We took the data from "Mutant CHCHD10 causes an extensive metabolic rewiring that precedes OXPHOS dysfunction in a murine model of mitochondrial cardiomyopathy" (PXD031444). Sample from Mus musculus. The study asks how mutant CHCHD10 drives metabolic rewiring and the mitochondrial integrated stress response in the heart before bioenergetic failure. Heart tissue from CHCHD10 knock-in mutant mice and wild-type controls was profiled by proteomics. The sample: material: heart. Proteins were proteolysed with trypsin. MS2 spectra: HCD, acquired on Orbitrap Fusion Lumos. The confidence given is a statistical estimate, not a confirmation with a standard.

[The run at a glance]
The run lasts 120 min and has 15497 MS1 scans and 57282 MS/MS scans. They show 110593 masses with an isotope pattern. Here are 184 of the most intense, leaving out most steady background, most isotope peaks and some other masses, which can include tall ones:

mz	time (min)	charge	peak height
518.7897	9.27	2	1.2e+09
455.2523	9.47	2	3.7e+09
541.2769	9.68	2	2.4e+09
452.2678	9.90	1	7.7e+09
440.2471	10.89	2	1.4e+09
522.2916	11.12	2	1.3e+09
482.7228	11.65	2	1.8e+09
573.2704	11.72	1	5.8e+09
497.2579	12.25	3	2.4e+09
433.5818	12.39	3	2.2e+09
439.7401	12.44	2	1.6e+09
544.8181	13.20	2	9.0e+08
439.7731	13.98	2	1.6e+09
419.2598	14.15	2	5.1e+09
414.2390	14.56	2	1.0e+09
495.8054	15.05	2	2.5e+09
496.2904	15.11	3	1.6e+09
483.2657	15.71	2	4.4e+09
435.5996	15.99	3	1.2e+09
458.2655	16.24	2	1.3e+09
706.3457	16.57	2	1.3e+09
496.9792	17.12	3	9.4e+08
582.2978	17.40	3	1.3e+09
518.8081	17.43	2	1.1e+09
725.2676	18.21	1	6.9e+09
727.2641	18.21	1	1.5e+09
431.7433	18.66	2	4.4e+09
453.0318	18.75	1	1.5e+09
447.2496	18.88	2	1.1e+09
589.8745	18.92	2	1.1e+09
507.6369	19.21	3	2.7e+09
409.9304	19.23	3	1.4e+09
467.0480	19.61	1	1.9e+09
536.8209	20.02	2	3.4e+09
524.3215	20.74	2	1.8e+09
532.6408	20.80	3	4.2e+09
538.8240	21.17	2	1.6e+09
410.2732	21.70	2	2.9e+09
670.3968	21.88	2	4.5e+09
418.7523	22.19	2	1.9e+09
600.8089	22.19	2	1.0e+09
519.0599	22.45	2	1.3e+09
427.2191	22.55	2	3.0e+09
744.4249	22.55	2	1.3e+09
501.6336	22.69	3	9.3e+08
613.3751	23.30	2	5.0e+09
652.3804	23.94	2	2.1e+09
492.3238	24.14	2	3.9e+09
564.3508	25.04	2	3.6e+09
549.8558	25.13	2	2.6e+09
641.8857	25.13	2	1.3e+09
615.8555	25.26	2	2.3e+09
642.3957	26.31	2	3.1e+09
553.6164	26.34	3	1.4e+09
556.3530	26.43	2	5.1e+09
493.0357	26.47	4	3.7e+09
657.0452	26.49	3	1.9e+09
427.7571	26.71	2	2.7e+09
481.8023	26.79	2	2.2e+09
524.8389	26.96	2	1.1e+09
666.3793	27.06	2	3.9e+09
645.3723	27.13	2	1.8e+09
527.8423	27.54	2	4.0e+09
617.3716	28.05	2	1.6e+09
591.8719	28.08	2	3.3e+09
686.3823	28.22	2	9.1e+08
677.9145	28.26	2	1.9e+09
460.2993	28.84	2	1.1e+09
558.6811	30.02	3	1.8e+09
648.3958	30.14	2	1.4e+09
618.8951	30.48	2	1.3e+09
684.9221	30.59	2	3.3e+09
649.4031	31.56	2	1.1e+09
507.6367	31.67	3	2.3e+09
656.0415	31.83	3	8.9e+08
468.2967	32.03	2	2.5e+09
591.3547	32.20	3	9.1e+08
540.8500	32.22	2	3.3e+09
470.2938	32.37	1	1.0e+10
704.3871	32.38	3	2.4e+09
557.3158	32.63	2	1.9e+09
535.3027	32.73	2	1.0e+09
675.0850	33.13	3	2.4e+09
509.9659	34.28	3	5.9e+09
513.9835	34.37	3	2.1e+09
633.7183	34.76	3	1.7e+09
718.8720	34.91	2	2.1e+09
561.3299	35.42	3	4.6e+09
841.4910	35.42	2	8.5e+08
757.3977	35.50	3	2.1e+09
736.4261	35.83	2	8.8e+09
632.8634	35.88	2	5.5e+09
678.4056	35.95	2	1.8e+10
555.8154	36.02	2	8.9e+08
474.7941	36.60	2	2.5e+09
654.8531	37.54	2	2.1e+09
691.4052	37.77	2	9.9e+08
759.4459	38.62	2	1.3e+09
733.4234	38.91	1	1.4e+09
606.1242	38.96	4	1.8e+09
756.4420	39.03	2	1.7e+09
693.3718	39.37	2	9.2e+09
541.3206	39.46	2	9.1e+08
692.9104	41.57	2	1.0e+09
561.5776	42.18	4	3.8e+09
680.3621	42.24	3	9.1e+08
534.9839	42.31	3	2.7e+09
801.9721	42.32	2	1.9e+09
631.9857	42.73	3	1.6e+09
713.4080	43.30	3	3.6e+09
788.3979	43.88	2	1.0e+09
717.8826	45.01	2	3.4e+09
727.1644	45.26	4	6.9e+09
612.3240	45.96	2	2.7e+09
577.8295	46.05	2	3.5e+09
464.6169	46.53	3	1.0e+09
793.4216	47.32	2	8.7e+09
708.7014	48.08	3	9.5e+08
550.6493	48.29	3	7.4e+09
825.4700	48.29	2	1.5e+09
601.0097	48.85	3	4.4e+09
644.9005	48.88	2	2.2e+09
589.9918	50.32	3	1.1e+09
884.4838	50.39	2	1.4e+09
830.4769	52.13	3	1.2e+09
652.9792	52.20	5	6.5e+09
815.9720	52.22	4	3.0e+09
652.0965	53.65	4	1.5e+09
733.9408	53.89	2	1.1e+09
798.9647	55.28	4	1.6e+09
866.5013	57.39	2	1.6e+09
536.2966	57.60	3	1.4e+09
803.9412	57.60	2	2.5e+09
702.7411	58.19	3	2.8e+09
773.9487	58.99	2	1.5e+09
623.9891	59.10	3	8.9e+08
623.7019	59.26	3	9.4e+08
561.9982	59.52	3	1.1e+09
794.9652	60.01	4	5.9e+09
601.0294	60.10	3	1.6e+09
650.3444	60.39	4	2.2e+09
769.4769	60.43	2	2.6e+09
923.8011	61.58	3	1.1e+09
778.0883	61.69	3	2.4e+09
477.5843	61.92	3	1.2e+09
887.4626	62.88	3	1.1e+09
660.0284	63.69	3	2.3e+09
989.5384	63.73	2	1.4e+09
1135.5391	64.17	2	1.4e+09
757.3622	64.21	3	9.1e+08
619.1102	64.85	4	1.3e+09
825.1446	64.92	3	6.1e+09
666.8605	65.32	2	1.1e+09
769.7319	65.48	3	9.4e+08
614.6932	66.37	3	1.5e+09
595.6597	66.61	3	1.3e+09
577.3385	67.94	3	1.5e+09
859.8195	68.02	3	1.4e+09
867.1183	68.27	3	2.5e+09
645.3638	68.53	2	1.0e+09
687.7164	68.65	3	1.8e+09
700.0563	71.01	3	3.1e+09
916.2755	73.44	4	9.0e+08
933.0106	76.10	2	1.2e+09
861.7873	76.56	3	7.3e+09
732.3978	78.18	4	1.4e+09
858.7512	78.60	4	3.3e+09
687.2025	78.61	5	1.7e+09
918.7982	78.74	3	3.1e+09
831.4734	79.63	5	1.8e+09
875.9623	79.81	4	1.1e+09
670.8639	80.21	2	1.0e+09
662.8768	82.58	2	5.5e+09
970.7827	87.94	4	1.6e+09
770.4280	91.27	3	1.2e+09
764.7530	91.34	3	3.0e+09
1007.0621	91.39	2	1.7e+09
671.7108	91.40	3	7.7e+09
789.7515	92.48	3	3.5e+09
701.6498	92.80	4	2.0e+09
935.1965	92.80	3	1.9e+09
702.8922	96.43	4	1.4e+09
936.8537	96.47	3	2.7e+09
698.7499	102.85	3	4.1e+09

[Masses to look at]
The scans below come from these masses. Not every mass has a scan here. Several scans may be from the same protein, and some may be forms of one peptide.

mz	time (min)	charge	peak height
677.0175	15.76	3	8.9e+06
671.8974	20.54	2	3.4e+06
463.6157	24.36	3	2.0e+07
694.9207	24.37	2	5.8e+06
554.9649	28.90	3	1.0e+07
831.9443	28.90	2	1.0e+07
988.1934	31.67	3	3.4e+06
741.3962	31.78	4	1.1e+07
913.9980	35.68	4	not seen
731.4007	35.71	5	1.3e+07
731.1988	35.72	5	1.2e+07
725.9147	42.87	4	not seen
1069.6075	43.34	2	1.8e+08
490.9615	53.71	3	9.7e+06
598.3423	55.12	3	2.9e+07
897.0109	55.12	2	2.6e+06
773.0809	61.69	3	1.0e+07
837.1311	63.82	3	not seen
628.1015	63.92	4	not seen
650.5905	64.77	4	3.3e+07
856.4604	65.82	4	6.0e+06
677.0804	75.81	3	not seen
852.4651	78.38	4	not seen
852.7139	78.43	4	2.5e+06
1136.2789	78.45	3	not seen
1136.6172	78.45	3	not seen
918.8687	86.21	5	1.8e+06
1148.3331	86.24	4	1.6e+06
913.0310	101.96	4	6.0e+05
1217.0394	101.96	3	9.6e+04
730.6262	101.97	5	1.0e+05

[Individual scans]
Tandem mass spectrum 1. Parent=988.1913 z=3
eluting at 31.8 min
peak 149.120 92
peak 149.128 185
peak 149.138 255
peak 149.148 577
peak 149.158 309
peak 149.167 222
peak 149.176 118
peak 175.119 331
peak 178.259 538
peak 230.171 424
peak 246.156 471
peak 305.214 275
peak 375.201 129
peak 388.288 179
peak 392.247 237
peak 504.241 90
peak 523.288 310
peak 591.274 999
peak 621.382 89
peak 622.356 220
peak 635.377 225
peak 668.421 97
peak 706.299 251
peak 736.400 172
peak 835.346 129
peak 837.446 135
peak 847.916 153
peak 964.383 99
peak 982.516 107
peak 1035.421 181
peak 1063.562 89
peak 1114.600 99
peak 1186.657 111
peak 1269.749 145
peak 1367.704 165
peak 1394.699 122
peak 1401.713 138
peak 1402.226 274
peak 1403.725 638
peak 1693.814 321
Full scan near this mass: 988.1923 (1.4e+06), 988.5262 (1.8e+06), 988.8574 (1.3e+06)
Ions assigned: 591.27 is y5 | 246.16 is y2 | 175.12 is y1 | 1693.81 is y12 | 523.29 is b2 | 305.21 is cleaved tag | 706.30 is y6 | 392.25 is b1 | 635.38 is b6++ | 622.36 is b3 | 1035.42 is y9 | 736.40 is b4 | 1269.75 is b6 | 837.45 is b5 | 375.20 is y3 | 835.35 is y7 | 1186.66 is b13++ | 982.52 is prec-NH3+++ | 964.38 is y8 | 504.24 is y4 | 1063.56 is y13++
Best candidate: (tmtpro)-SMVNTK(tmtpro)PEK(tmtpro)AEEDSEEAR (0.99)

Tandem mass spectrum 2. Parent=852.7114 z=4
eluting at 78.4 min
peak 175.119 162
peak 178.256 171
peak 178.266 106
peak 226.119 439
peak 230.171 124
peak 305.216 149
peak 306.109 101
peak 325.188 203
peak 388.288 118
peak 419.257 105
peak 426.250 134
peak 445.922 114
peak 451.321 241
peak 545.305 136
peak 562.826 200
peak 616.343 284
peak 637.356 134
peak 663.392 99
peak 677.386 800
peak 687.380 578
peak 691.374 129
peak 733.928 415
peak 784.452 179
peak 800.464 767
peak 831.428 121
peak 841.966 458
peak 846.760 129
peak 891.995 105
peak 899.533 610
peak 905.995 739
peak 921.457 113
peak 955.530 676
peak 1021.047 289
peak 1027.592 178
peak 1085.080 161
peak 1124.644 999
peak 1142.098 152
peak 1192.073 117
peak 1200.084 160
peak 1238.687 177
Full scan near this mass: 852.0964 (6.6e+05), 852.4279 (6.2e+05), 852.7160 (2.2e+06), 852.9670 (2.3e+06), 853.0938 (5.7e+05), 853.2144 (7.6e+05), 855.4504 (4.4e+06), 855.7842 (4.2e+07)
Ions assigned: 1124.64 is y10 | 677.39 is b7++ | 800.46 is y7 | 906.00 is b11++ | 955.53 is b12++ | 899.53 is y8 | 687.38 is y6 | 841.97 is b10++ | 226.12 is int. PQ | 733.93 is b8++ | 1021.05 is b13++ | 616.34 is y5 | 325.19 is int. PQV | 562.83 is y10++ | 784.45 is b9++ | 1027.59 is y9 | 1238.69 is y11 | 175.12 is y1 | 1085.08 is b14++ | 1142.10 is b15++ | 305.22 is cleaved tag | 545.31 is y4 | 691.37 is b4 | 921.46 is b6 | 419.26 is b1
Best candidate: (tmtpro)-NASNTEK(tmtpro)LTDQVMQNPQVLAALQER selected as M+1 (0.98)

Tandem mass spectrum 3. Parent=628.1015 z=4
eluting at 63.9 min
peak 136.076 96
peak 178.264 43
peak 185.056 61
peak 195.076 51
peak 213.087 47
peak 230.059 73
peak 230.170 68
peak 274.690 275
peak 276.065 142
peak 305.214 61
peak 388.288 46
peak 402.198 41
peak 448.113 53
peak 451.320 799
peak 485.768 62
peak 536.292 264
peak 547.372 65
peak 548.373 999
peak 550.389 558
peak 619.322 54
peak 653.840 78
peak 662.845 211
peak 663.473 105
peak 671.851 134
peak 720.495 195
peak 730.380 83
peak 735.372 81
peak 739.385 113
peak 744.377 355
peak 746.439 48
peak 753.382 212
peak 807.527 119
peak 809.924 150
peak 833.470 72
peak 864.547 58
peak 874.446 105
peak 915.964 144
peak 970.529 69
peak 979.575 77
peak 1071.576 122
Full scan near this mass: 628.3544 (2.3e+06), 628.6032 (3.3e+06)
Ions assigned: 548.37 is y2 | 451.32 is y1 | 744.38 is b11-H2O++ | 274.69 is y2++ | 536.29 is b7++ | 753.38 is b11++ | 662.85 is b10-H2O++ | 809.92 is b12++ | 915.96 is b14-H2O++ | 671.85 is b10++ | 1071.58 is b7 | 874.45 is b13++ | 136.08 is Y immonium | 833.47 is b5 | 970.53 is b6 | 485.77 is b6++ | 305.21 is cleaved tag | 746.44 is b4
Best candidate: (tmtpro)-LDNVSHTPSSYIETLPK(tmtpro) (0.99)

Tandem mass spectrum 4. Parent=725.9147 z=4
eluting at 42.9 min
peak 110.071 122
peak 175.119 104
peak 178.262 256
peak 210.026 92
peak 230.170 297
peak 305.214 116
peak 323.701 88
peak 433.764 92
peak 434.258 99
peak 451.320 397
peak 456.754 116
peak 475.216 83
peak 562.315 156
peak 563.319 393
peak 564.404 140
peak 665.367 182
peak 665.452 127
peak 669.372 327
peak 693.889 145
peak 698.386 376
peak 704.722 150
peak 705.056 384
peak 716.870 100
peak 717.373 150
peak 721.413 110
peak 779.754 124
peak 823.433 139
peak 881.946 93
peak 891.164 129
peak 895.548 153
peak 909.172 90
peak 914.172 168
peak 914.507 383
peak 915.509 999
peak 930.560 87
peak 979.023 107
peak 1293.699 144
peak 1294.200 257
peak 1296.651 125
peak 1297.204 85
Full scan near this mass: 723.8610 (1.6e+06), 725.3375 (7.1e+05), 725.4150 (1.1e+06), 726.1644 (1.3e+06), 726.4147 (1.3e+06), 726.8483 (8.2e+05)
Ions assigned: 451.32 is y1 | 669.37 is b12+++ | 665.37 is b9++ | 895.55 is y5 | 564.40 is y2 | 665.45 is y3 | 779.75 is b15+++ | 305.21 is cleaved tag | 721.41 is prec-H2O++++ | 323.70 is b3++
Best candidate: (tmtpro)-QGRPVVIC(cam)DK(tmtpro)EDTETIK(tmtpro) (0.90)

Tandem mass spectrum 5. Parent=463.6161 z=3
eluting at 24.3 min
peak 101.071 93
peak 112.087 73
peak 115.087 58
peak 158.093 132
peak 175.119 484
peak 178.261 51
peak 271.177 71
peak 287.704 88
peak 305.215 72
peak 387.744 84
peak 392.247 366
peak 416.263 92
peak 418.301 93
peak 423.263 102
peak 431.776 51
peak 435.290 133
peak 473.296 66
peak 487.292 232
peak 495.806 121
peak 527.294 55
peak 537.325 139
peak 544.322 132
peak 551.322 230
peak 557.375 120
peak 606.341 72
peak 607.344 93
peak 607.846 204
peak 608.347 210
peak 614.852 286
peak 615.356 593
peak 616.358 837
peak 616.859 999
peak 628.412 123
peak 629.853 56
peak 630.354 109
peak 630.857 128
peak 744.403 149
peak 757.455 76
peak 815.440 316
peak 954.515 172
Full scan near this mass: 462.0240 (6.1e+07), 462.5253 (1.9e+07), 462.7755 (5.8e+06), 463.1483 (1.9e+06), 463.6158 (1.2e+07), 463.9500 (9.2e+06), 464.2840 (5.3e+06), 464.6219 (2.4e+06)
Ions assigned: 615.36 is y5 | 175.12 is y1 | 815.44 is y7 | 487.29 is b6++ | 551.32 is b7++ | 954.52 is y8-NH3 | 744.40 is y6 | 158.09 is y1-NH3 | 544.32 is y4 | 628.41 is b3-NH3 | 557.38 is b2-NH3 | 423.26 is b5++ | 101.07 is Q immonium | 418.30 is b1 | 416.26 is y3 | 287.70 is b2++ | 387.74 is b4++ | 757.46 is b4-NH3 | 112.09 is R-NH3 immonium | 305.22 is cleaved tag | 271.18 is y2-NH3 | 527.29 is y4-NH3
Best candidate: (tmtpro)-LRAEAQQLR (0.99)

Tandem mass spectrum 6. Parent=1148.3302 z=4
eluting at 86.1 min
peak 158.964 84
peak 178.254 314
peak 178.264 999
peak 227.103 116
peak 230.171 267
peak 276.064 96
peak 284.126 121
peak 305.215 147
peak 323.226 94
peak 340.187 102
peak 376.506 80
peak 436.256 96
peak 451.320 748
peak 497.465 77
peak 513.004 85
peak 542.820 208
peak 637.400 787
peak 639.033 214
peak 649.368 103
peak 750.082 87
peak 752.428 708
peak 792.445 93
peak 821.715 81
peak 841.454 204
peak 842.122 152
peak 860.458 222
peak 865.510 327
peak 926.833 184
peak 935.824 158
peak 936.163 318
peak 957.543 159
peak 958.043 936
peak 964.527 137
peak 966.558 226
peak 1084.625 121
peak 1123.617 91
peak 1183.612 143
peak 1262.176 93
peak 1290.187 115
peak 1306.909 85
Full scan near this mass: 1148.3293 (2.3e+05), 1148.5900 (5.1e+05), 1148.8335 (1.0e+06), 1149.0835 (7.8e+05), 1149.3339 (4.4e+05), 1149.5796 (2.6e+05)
Ions assigned: 958.04 is b9++ | 637.40 is y2 | 451.32 is y1 | 752.43 is y3 | 865.51 is y4 | 936.16 is b17+++ iso1 | 966.56 is y5 | 860.46 is b15+++ | 639.03 is b9+++ | 542.82 is b4++ | 841.45 is b14+++ | 935.82 is b17+++ | 305.22 is cleaved tag | 1183.61 is y7 | 284.13 is int. ADP | 1084.63 is b4 | 227.10 is int. EP | 1290.19 is b15++ | 340.19 is int. PEI | 436.26 is b1 | 276.06 is int. DC(cam) | 1123.62 is b12++
Best candidate: (tmtpro)-MK(tmtpro)SEPDK(tmtpro)ADPFSFEGPEIVDC(cam)DGC(cam)TIDWK(tmtpro) (0.90)

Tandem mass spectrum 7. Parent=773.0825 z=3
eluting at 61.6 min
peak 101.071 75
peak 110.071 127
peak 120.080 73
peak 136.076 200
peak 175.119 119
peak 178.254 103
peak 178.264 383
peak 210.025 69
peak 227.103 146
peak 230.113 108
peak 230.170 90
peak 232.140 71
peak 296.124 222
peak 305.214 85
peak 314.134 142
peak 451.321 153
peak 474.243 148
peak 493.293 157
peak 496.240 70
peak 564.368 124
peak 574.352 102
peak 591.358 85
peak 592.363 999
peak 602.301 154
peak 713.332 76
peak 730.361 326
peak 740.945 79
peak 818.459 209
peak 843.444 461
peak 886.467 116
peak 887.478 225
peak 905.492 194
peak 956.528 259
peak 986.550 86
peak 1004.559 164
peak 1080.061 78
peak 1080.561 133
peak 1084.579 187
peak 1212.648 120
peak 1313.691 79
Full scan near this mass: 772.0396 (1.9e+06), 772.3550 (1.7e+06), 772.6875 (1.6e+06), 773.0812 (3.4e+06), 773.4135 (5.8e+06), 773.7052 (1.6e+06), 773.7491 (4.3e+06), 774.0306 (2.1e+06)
Ions assigned: 592.36 is b3 | 843.44 is y7 | 730.36 is y6 | 956.53 is y8 | 887.48 is b6-H2O | 296.12 is int. PES-H2O | 818.46 is b5 | 905.49 is b6 | 1084.58 is y9 | 1004.56 is b7 | 493.29 is b2 | 602.30 is y5 | 474.24 is y4 | 227.10 is int. PE | 314.13 is int. PES | 564.37 is a3 | 1212.65 is y10 | 175.12 is y1 | 230.11 is int. TQ | 574.35 is b3-H2O | 986.55 is b7-H2O | 305.21 is cleaved tag | 1313.69 is y11 | 713.33 is y6-NH3 | 101.07 is Q immonium | 232.14 is y2
Best candidate: (tmtpro)-STVPESVTQQILQQNQGR (0.90)

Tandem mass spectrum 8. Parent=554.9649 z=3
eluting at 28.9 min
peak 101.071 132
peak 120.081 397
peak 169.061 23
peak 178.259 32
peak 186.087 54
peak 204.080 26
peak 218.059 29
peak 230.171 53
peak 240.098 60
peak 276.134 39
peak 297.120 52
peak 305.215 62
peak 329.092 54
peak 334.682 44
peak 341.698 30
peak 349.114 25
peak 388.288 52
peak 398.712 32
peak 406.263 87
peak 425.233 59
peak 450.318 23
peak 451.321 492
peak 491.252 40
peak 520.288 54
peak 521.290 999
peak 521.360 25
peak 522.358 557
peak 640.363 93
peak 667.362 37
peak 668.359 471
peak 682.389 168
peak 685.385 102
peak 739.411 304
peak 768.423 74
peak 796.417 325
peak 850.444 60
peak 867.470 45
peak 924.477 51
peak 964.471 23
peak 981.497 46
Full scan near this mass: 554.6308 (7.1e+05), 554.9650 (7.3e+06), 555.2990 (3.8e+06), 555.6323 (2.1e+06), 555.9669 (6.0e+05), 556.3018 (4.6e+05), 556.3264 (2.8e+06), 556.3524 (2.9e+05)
Ions assigned: 521.29 is b2 | 522.36 is y2 | 451.32 is y1 | 668.36 is b3 | 120.08 is F immonium | 796.42 is b4 | 739.41 is y4 | 682.39 is y3 | 101.07 is Q immonium | 640.36 is a3 | 406.26 is b1 | 768.42 is a4 | 305.22 is cleaved tag | 850.44 is y5-NH3 | 186.09 is int. QG | 924.48 is b5 | 981.50 is b6 | 867.47 is y5 | 276.13 is int. FQ | 341.70 is y3++ | 218.06 is int. GC(cam) | 964.47 is b6-NH3
Best candidate: (tmtpro)-TDFQQGC(cam)AK(tmtpro) (0.99)

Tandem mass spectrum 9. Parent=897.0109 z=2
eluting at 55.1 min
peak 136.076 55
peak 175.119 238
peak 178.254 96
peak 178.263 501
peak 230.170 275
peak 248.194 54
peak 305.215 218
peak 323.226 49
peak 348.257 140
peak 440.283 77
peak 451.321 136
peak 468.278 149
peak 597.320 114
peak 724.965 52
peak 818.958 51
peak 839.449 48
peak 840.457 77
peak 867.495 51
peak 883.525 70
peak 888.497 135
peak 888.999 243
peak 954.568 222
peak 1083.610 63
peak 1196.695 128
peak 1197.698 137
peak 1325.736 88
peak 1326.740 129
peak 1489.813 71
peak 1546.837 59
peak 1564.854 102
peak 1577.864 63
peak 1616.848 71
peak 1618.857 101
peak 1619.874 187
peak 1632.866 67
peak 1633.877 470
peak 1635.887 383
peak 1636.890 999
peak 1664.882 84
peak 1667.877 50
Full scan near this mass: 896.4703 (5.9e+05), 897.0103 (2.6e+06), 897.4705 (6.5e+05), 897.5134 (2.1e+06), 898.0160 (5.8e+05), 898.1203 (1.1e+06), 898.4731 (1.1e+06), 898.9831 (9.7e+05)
Ions assigned: 889.00 is prec-NH3++ iso1 | 175.12 is y1 | 954.57 is y5 | 305.22 is cleaved tag | 468.28 is b1 | 1197.70 is y7 iso1 | 888.50 is prec-NH3++ | 1326.74 is y8 iso1 | 1196.70 is y7 | 597.32 is b2 | 1325.74 is y8 | 440.28 is a1 | 883.53 is y4 | 1083.61 is y6 | 136.08 is Y immonium | 839.45 is b4
Best candidate: (tmtpro)-YELEAFK(tmtpro)ER (0.99)

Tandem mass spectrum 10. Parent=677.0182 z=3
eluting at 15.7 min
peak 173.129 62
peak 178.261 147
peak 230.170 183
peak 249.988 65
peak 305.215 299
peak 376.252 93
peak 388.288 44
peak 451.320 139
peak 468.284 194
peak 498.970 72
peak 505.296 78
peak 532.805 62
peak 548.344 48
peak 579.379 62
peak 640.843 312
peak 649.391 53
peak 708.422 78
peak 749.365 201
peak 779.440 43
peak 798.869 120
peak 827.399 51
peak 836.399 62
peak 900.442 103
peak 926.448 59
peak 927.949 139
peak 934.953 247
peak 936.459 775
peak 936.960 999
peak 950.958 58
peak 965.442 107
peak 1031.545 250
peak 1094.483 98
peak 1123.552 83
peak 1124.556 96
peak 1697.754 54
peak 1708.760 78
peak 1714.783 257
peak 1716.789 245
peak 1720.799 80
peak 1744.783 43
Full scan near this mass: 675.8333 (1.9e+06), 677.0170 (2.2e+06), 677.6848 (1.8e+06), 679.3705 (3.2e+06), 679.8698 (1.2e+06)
Ions assigned: 640.84 is y8++ | 305.22 is cleaved tag | 749.37 is b4 | 468.28 is y5++ | 451.32 is y1 | 965.44 is b6 | 1094.48 is b7 | 376.25 is b1 | 505.30 is b2 | 708.42 is y3 | 532.81 is y6++ | 579.38 is y2 | 836.40 is b5 | 827.40 is y11++
Best candidate: (tmtpro)-AEEDSEEAREQK(tmtpro) (0.99)

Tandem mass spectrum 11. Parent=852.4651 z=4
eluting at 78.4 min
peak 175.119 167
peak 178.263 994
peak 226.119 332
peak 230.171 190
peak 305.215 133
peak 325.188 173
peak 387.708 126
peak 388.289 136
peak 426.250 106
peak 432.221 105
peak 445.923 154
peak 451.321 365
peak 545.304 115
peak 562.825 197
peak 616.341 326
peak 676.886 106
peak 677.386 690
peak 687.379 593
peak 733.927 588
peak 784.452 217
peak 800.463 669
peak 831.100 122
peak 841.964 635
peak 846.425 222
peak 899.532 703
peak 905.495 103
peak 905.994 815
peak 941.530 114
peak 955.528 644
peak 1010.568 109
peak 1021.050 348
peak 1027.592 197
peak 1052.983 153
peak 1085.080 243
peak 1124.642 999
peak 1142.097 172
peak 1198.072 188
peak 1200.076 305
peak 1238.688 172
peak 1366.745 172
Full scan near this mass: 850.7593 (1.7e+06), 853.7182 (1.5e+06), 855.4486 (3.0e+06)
Ions assigned: 1124.64 is y10 | 905.99 is b11++ | 899.53 is y8 | 677.39 is b7++ | 800.46 is y7 | 955.53 is b12++ | 841.96 is b10++ | 687.38 is y6 | 733.93 is b8++ | 1021.05 is b13++ | 226.12 is int. PQ | 616.34 is y5 | 1085.08 is b14++ | 784.45 is b9++ | 562.83 is y10++ | 1027.59 is y9 | 325.19 is int. PQV | 1238.69 is y11 | 1142.10 is b15++ | 1366.75 is y12 | 175.12 is y1 | 305.22 is cleaved tag | 545.30 is y4 | 1010.57 is y9-NH3 | 432.22 is y3
Best candidate: (tmtpro)-NASNTEK(tmtpro)LTDQVMQNPQVLAALQER (0.99)

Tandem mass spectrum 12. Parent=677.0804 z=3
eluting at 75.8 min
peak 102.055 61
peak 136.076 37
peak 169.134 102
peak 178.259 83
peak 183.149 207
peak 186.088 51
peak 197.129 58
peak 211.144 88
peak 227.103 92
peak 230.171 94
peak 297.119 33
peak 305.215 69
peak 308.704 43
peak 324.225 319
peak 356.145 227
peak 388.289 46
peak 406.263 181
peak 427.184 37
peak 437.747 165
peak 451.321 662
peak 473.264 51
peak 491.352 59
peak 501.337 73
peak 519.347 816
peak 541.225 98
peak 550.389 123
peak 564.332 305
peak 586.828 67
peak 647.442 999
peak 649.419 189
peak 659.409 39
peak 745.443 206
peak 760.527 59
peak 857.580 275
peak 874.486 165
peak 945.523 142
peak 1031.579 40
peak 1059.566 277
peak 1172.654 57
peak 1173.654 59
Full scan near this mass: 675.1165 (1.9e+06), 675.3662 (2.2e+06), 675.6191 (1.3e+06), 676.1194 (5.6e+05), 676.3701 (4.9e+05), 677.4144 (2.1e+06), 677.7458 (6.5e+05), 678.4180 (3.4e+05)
Ions assigned: 647.44 is y3 | 519.35 is b2 | 451.32 is y1 | 324.23 is y3++ | 1059.57 is b7 | 857.58 is y5 | 356.15 is int. PEE | 183.15 is int. IP-CO | 745.44 is b4 | 406.26 is b1 | 874.49 is b5 | 945.52 is b6 | 550.39 is y2 | 169.13 is int. PV-CO | 541.23 is int. PEEAN | 227.10 is int. PE | 211.14 is int. IP | 501.34 is b2-H2O | 305.22 is cleaved tag | 102.06 is E immonium | 491.35 is a2 | 1173.65 is b8 iso1 | 760.53 is y4 | 197.13 is int. PV | 1172.65 is b8 | 186.09 is int. AN | 427.18 is int. PEEA
Best candidate: (tmtpro)-TIPEEANIPIPVK(tmtpro) (0.99)

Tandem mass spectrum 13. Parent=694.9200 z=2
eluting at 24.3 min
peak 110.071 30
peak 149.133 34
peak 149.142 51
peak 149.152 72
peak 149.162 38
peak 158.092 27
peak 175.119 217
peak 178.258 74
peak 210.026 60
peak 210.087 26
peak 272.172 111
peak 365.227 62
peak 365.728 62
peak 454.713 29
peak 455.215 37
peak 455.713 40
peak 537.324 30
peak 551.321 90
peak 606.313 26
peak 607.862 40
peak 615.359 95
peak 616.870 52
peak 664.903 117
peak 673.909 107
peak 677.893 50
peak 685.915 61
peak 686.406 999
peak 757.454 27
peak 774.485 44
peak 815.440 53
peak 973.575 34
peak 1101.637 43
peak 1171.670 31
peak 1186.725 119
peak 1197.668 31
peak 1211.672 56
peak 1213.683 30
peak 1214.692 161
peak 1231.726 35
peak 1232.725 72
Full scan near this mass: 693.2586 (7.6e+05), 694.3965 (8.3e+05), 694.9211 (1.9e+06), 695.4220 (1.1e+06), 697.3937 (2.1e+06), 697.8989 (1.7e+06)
Same neutral mass as scan 5, at another charge and at about the same time. The peaks in common include that scan's b7++, y1, y5 and y7.
Ions assigned: 686.41 is prec-NH3++ | 175.12 is y1 | 615.36 is y5 | 551.32 is b7++ | 685.92 is prec-H2O++ | 815.44 is y7 | 774.49 is b4 | 1101.64 is b7 | 607.86 is b8++ | 973.58 is b6 | 158.09 is y1-NH3 | 757.45 is b4-NH3
Best candidate: (tmtpro)-LRAEAQQLR (0.99)

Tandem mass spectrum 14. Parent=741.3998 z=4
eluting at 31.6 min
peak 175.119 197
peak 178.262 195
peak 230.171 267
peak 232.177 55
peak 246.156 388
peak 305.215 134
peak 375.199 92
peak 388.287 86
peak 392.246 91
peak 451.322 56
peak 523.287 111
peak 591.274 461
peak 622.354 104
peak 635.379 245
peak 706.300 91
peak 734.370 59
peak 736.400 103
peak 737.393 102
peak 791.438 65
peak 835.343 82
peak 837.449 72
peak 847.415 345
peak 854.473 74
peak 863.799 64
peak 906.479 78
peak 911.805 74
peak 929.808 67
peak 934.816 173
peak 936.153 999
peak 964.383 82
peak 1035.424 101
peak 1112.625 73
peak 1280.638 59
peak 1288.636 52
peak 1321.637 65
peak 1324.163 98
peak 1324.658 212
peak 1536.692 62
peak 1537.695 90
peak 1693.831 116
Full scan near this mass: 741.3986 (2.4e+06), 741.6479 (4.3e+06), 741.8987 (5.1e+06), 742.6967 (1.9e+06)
The same neutral mass as scan 1, in a different charge state and at about the same time. The peaks in common include scan 1's y2, y3, y5, y6, y7, y8, y9 and y12.
Ions assigned: 591.27 is y5 | 246.16 is y2 | 847.42 is y12++ | 635.38 is b6++ | 175.12 is y1 | 305.22 is cleaved tag | 1693.83 is y12 | 523.29 is b2 | 622.35 is b3 | 736.40 is b4 | 1035.42 is y9 | 375.20 is y3 | 706.30 is y6 | 392.25 is b1 | 835.34 is y7 | 964.38 is y8 | 906.48 is b16+++ | 837.45 is b5 | 791.44 is b13+++ | 734.37 is y10++
Best candidate: (tmtpro)-SMVNTK(tmtpro)PEK(tmtpro)AEEDSEEAR (0.99)

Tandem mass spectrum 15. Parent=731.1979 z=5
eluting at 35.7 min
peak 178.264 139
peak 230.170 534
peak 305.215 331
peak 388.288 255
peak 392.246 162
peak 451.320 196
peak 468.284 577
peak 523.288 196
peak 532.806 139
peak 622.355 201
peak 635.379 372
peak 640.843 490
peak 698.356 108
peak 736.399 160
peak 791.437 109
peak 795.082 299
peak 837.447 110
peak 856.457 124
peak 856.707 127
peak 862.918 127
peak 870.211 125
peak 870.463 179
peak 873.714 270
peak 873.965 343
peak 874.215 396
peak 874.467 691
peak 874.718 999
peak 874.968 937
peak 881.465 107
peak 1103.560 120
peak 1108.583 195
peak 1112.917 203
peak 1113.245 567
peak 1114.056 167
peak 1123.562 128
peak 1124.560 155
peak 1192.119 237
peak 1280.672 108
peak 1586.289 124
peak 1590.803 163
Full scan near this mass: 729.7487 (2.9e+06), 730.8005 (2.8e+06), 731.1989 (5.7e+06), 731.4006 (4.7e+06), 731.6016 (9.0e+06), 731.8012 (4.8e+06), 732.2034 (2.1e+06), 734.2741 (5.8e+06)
Compared with scan 14, the neutral mass is about 689.38 Da heavier. Shared peaks include scan 14's b1, b2, b3, b4, b5, b6++ and b13+++. Moved by the same mass, divided by the ion's charge: scan 14's y5 to 1280.67 (y8 here), y12++ to 1192.12 (y15++ here).
Ions assigned: 468.28 is y5++ | 640.84 is y8++ | 635.38 is b6++ | 305.22 is cleaved tag | 795.08 is y15+++ | 1192.12 is y15++ | 622.36 is b3 | 451.32 is y1 | 523.29 is b2 | 392.25 is b1 | 736.40 is b4 | 532.81 is y6++ | 862.92 is y12++ | 837.45 is b5 | 791.44 is b13+++ | 698.36 is y9++ | 1280.67 is y8
Best candidate: (tmtpro)-SMVNTK(tmtpro)PEK(tmtpro)AEEDSEEAREQK(tmtpro) (0.99)

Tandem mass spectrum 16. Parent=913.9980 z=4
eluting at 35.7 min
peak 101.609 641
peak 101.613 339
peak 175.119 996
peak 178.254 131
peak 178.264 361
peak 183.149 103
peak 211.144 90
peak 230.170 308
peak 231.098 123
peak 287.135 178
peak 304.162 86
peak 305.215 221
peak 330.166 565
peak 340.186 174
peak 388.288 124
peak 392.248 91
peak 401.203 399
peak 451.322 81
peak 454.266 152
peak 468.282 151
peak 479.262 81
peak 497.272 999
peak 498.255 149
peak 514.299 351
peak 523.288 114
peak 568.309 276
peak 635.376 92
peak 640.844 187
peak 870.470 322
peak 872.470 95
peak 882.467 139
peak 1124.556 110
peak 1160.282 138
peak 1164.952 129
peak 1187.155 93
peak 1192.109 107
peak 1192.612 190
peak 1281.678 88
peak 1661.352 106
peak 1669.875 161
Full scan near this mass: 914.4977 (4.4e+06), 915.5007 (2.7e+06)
Ions assigned: 305.22 is cleaved tag | 1192.61 is y15++ iso1 | 640.84 is y8++ | 468.28 is y5++ | 523.29 is b2 | 1192.11 is y15++ | 635.38 is b6++ | 392.25 is b1 | 451.32 is y1
Best candidate: (tmtpro)-SMVNTK(tmtpro)PEK(tmtpro)AEEDSEEAREQK(tmtpro) selected as M+1 (0.85) / other (0.15)

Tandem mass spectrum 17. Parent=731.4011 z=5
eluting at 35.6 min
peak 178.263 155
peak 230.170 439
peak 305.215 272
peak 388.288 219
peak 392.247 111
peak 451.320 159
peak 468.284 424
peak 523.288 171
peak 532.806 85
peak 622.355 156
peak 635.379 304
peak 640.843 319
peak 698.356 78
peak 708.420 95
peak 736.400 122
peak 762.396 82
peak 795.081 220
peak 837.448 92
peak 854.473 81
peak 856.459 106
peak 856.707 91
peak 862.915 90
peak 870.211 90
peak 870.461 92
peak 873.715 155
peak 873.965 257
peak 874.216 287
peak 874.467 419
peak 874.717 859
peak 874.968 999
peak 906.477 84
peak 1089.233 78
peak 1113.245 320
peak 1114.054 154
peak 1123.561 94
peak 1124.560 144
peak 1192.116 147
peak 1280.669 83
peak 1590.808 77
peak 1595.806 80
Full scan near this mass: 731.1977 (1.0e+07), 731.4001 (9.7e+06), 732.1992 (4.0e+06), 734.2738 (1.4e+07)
Ions assigned: 468.28 is y5++ | 640.84 is y8++ | 635.38 is b6++ | 305.22 is cleaved tag | 795.08 is y15+++ | 523.29 is b2 | 451.32 is y1 | 622.36 is b3 | 1192.12 is y15++ | 736.40 is b4 | 392.25 is b1 | 708.42 is y3 | 837.45 is b5 | 862.92 is y12++ | 532.81 is y6++ | 906.48 is b16+++ | 1280.67 is y8 | 698.36 is y9++
Best candidate: (tmtpro)-SMVNTK(tmtpro)PEK(tmtpro)AEEDSEEAREQK(tmtpro) selected as M+1 (0.99)

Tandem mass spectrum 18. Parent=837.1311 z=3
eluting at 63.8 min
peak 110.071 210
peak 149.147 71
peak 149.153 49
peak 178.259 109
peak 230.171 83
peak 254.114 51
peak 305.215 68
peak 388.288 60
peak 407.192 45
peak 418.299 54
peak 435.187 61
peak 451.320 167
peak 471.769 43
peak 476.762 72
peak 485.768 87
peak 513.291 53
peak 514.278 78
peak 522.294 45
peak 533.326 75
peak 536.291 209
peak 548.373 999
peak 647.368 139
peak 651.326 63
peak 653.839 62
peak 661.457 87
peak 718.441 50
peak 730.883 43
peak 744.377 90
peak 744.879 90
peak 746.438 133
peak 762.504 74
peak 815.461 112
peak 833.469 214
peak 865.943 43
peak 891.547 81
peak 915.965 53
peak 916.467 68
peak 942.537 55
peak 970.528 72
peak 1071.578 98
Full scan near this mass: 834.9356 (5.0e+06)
Same neutral mass as scan 3, at another charge and at about the same time. The peaks in common include that scan's b4, b5, b6, b6++, b7, b7++, y1 and y2.
Ions assigned: 548.37 is y2 | 833.47 is b5 | 110.07 is H immonium | 536.29 is b7++ | 451.32 is y1 | 647.37 is b3 | 746.44 is b4 | 815.46 is b5-H2O | 1071.58 is b7 | 744.88 is b11-H2O++ iso1 | 744.38 is b11-H2O++ | 485.77 is b6++ | 661.46 is y3 | 891.55 is y5 | 533.33 is b2 | 762.50 is y4 | 970.53 is b6 | 476.76 is b6-H2O++ | 305.22 is cleaved tag | 916.47 is b14-H2O++ iso1 | 435.19 is int. PSSY | 942.54 is a6 | 418.30 is b1 | 915.97 is b14-H2O++ | 718.44 is a4
Best candidate: (tmtpro)-LDNVSHTPSSYIETLPK(tmtpro) (0.99)

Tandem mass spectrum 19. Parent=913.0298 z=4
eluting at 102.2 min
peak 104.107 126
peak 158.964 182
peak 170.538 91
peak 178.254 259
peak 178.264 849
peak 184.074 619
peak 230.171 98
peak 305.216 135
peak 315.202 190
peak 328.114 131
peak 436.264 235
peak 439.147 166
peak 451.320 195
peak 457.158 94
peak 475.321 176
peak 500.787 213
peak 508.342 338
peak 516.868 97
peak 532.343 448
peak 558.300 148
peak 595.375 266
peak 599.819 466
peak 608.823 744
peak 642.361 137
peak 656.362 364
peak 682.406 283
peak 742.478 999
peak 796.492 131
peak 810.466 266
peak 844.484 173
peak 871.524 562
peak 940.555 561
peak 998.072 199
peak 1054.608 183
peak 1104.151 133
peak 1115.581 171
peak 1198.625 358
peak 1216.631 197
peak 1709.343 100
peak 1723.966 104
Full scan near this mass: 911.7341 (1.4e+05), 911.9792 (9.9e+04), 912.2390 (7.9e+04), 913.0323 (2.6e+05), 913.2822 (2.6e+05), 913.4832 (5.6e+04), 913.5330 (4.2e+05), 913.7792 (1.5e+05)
Ions assigned: 742.48 is b5 | 871.52 is b6 | 940.56 is y12++ | 532.34 is b3 | 1198.63 is b9-H2O | 508.34 is y2 | 682.41 is y4 | 595.38 is y3 | 810.47 is y5 | 998.07 is y13++ | 1216.63 is b9 | 451.32 is y1 | 1054.61 is y14++ | 475.32 is b2 | 844.48 is int. PNK(tmtpro)AE | 1115.58 is b8 | 305.22 is cleaved tag | 1104.15 is y15++
Best candidate: (tmtpro)-GLGPIEEDTILVIDPNK(tmtpro)AEILQSSGK(tmtpro) (0.99)

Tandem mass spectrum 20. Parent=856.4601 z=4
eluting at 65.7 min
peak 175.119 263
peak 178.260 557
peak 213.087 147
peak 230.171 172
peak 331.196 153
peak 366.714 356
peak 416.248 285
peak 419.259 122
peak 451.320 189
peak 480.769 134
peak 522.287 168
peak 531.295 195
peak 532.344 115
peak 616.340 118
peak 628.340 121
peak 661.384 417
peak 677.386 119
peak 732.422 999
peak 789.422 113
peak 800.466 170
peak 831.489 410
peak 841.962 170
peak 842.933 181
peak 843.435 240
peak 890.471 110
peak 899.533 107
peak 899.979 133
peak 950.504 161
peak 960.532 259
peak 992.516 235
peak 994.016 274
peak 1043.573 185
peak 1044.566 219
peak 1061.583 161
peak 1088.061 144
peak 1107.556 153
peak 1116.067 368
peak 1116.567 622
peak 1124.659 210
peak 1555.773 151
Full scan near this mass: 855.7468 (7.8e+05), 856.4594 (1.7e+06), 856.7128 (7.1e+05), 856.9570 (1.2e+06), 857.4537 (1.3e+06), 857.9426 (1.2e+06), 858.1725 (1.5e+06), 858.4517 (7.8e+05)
Relative to scan 11, the neutral mass is about 15.98 Da heavier. The peaks in common include scan 11's b7++, b10++, y1, y5, y7, y8 and y10.
Ions assigned: 175.12 is y1 | 1124.66 is y10 | 800.47 is y7 | 841.96 is b10++ | 419.26 is b1 | 677.39 is b7++ | 616.34 is y5 | 899.53 is y8
Best candidate: (tmtpro)-NASNTEK(tmtpro)LTDQVM(ox)QNPQVLAALQER (0.90)

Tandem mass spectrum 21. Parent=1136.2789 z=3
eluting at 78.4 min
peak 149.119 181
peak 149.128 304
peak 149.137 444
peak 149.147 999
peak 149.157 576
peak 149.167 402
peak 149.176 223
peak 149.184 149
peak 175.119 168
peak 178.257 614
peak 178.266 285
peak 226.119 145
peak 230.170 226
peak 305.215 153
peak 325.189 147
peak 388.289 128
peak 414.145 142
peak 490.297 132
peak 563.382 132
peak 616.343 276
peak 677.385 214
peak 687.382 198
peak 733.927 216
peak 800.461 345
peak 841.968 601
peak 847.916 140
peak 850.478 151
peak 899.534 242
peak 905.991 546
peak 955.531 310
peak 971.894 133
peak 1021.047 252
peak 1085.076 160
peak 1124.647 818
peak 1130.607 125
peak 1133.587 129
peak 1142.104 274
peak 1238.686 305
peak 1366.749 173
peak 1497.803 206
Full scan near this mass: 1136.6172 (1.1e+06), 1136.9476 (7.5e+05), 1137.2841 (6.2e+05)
The same neutral mass as scan 11, at another charge and at about the same time. The peaks in common include scan 11's y1, y5, y6, y7, y8, y10, y11 and y12.
Ions assigned: 1124.65 is y10 | 841.97 is b10++ | 905.99 is b11++ | 800.46 is y7 | 955.53 is b12++ | 1238.69 is y11 | 616.34 is y5 | 1142.10 is b15++ | 1021.05 is b13++ | 899.53 is y8 | 733.93 is b8++ | 677.39 is b7++ | 1497.80 is y13 | 687.38 is y6 | 1366.75 is y12 | 175.12 is y1 | 1085.08 is b14++ | 305.22 is cleaved tag | 325.19 is int. PQV | 226.12 is int. PQ | 490.30 is b2 | 1133.59 is b15-NH3++ | 1130.61 is prec-NH3+++
Best candidate: (tmtpro)-NASNTEK(tmtpro)LTDQVMQNPQVLAALQER (0.99)

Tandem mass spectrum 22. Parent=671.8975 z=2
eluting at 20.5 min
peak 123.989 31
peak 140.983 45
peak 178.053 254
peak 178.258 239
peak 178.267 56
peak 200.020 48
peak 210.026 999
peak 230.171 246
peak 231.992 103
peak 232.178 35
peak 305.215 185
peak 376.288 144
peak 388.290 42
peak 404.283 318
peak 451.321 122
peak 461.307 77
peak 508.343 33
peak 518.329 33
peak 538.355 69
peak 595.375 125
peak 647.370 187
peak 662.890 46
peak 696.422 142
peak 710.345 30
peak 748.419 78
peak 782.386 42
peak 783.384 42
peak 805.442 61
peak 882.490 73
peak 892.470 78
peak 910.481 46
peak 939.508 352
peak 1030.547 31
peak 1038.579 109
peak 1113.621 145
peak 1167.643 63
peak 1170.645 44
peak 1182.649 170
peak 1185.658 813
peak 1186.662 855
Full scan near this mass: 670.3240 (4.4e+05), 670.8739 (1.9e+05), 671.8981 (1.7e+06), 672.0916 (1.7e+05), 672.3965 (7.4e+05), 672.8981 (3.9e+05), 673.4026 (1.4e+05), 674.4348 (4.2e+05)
Ions assigned: 939.51 is y7 | 404.28 is b1 | 647.37 is b4 | 305.22 is cleaved tag | 376.29 is a1 | 696.42 is y4 | 595.38 is y3 | 451.32 is y1 | 748.42 is b5 | 892.47 is b7 | 461.31 is b2 | 882.49 is y6 | 538.36 is y2 | 805.44 is b6 | 662.89 is prec-H2O++ | 518.33 is b3
Best candidate: (tmtpro)-VGGETGSK(tmtpro) (0.99)

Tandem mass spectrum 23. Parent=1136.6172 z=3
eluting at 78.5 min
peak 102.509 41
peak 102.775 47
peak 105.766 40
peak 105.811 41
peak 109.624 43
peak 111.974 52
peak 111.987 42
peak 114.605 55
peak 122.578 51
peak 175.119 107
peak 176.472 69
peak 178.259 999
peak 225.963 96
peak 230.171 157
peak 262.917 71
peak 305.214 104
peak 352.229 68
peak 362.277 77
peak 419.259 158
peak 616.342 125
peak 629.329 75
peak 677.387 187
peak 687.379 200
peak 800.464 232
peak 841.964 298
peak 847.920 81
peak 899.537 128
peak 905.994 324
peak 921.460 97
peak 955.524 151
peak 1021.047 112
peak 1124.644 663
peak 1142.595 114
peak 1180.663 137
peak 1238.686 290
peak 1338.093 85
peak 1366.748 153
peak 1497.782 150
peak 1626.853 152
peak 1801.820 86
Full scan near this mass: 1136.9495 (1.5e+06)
Ions assigned: 1124.64 is y10 | 905.99 is b11++ | 841.96 is b10++ | 1238.69 is y11 | 800.46 is y7 | 687.38 is y6 | 677.39 is b7++ | 419.26 is b1 | 1366.75 is y12 | 955.52 is b12++ | 1497.78 is y13 | 899.54 is y8 | 616.34 is y5 | 1021.05 is b13++ | 175.12 is y1 | 305.21 is cleaved tag | 921.46 is b6
Best candidate: (tmtpro)-NASNTEK(tmtpro)LTDQVMQNPQVLAALQER selected as M+1 (0.99)

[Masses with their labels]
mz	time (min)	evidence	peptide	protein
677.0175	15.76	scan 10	(tmtpro)-AEEDSEEAREQK(tmtpro)	Cdc37
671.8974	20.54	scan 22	(tmtpro)-VGGETGSK(tmtpro)	Pam
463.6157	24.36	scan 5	(tmtpro)-LRAEAQQLR	Cdc37
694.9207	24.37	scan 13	(tmtpro)-LRAEAQQLR	Cdc37
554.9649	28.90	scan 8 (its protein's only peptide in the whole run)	(tmtpro)-TDFQQGC(cam)AK(tmtpro)	Ethe1 (rests on one peptide)
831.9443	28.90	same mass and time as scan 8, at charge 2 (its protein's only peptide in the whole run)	(tmtpro)-TDFQQGC(cam)AK(tmtpro)	Ethe1 (rests on one peptide)
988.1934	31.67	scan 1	(tmtpro)-SMVNTK(tmtpro)PEK(tmtpro)AEEDSEEAR	Cdc37
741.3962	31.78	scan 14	(tmtpro)-SMVNTK(tmtpro)PEK(tmtpro)AEEDSEEAR	Cdc37
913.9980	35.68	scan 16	(tmtpro)-SMVNTK(tmtpro)PEK(tmtpro)AEEDSEEAREQK(tmtpro) selected as M+1	Cdc37
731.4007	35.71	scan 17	(tmtpro)-SMVNTK(tmtpro)PEK(tmtpro)AEEDSEEAREQK(tmtpro) selected as M+1	Cdc37
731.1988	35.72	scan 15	(tmtpro)-SMVNTK(tmtpro)PEK(tmtpro)AEEDSEEAREQK(tmtpro)	Cdc37
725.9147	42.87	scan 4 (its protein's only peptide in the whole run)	(tmtpro)-QGRPVVIC(cam)DK(tmtpro)EDTETIK(tmtpro)	Gfpt1 (rests on one peptide)
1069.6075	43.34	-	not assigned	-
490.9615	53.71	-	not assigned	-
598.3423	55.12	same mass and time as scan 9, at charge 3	(tmtpro)-YELEAFK(tmtpro)ER	Cdc37
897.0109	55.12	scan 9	(tmtpro)-YELEAFK(tmtpro)ER	Cdc37
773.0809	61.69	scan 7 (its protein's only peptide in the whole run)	(tmtpro)-STVPESVTQQILQQNQGR	Rps19bp1 (rests on one peptide)
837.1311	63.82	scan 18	(tmtpro)-LDNVSHTPSSYIETLPK(tmtpro)	Nap1l4
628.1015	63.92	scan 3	(tmtpro)-LDNVSHTPSSYIETLPK(tmtpro)	Nap1l4
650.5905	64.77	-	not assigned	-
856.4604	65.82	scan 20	(tmtpro)-NASNTEK(tmtpro)LTDQVM(ox)QNPQVLAALQER	Nap1l4
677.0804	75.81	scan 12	(tmtpro)-TIPEEANIPIPVK(tmtpro)	Pam
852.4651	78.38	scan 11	(tmtpro)-NASNTEK(tmtpro)LTDQVMQNPQVLAALQER	Nap1l4
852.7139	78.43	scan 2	(tmtpro)-NASNTEK(tmtpro)LTDQVMQNPQVLAALQER selected as M+1	Nap1l4
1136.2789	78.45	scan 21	(tmtpro)-NASNTEK(tmtpro)LTDQVMQNPQVLAALQER	Nap1l4
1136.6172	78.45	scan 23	(tmtpro)-NASNTEK(tmtpro)LTDQVMQNPQVLAALQER selected as M+1	Nap1l4
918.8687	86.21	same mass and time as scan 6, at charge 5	(tmtpro)-MK(tmtpro)SEPDK(tmtpro)ADPFSFEGPEIVDC(cam)DGC(cam)TIDWK(tmtpro)	Nap1l4
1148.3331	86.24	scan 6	(tmtpro)-MK(tmtpro)SEPDK(tmtpro)ADPFSFEGPEIVDC(cam)DGC(cam)TIDWK(tmtpro)	Nap1l4
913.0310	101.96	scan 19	(tmtpro)-GLGPIEEDTILVIDPNK(tmtpro)AEILQSSGK(tmtpro)	Pam
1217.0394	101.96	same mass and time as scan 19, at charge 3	(tmtpro)-GLGPIEEDTILVIDPNK(tmtpro)AEILQSSGK(tmtpro)	Pam
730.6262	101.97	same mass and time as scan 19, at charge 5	(tmtpro)-GLGPIEEDTILVIDPNK(tmtpro)AEILQSSGK(tmtpro)	Pam

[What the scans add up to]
- Scans 1, 5, 9, 10, 13, 14, 15, 16 and 17: 5 peptides of Hsp90 co-chaperone Cdc37 (Cdc37, Q61081). These scans cover residues 85-93, 128-148 and 255-263 of its 379 residues.
- Scans 2, 3, 6, 11, 18, 20, 21 and 23: 3 peptides of Nucleosome assembly protein 1-like 4 (Nap1l4, Q78ZA7). These scans cover residues 20-61 and 227-255 of its 375 residues.
- Scans 12, 19 and 22: 3 peptides of Peptidyl-glycine alpha-amidating monooxygenase (Pam, P97467). These scans cover residues 157-164, 344-356 and 553-578 of its 979 residues.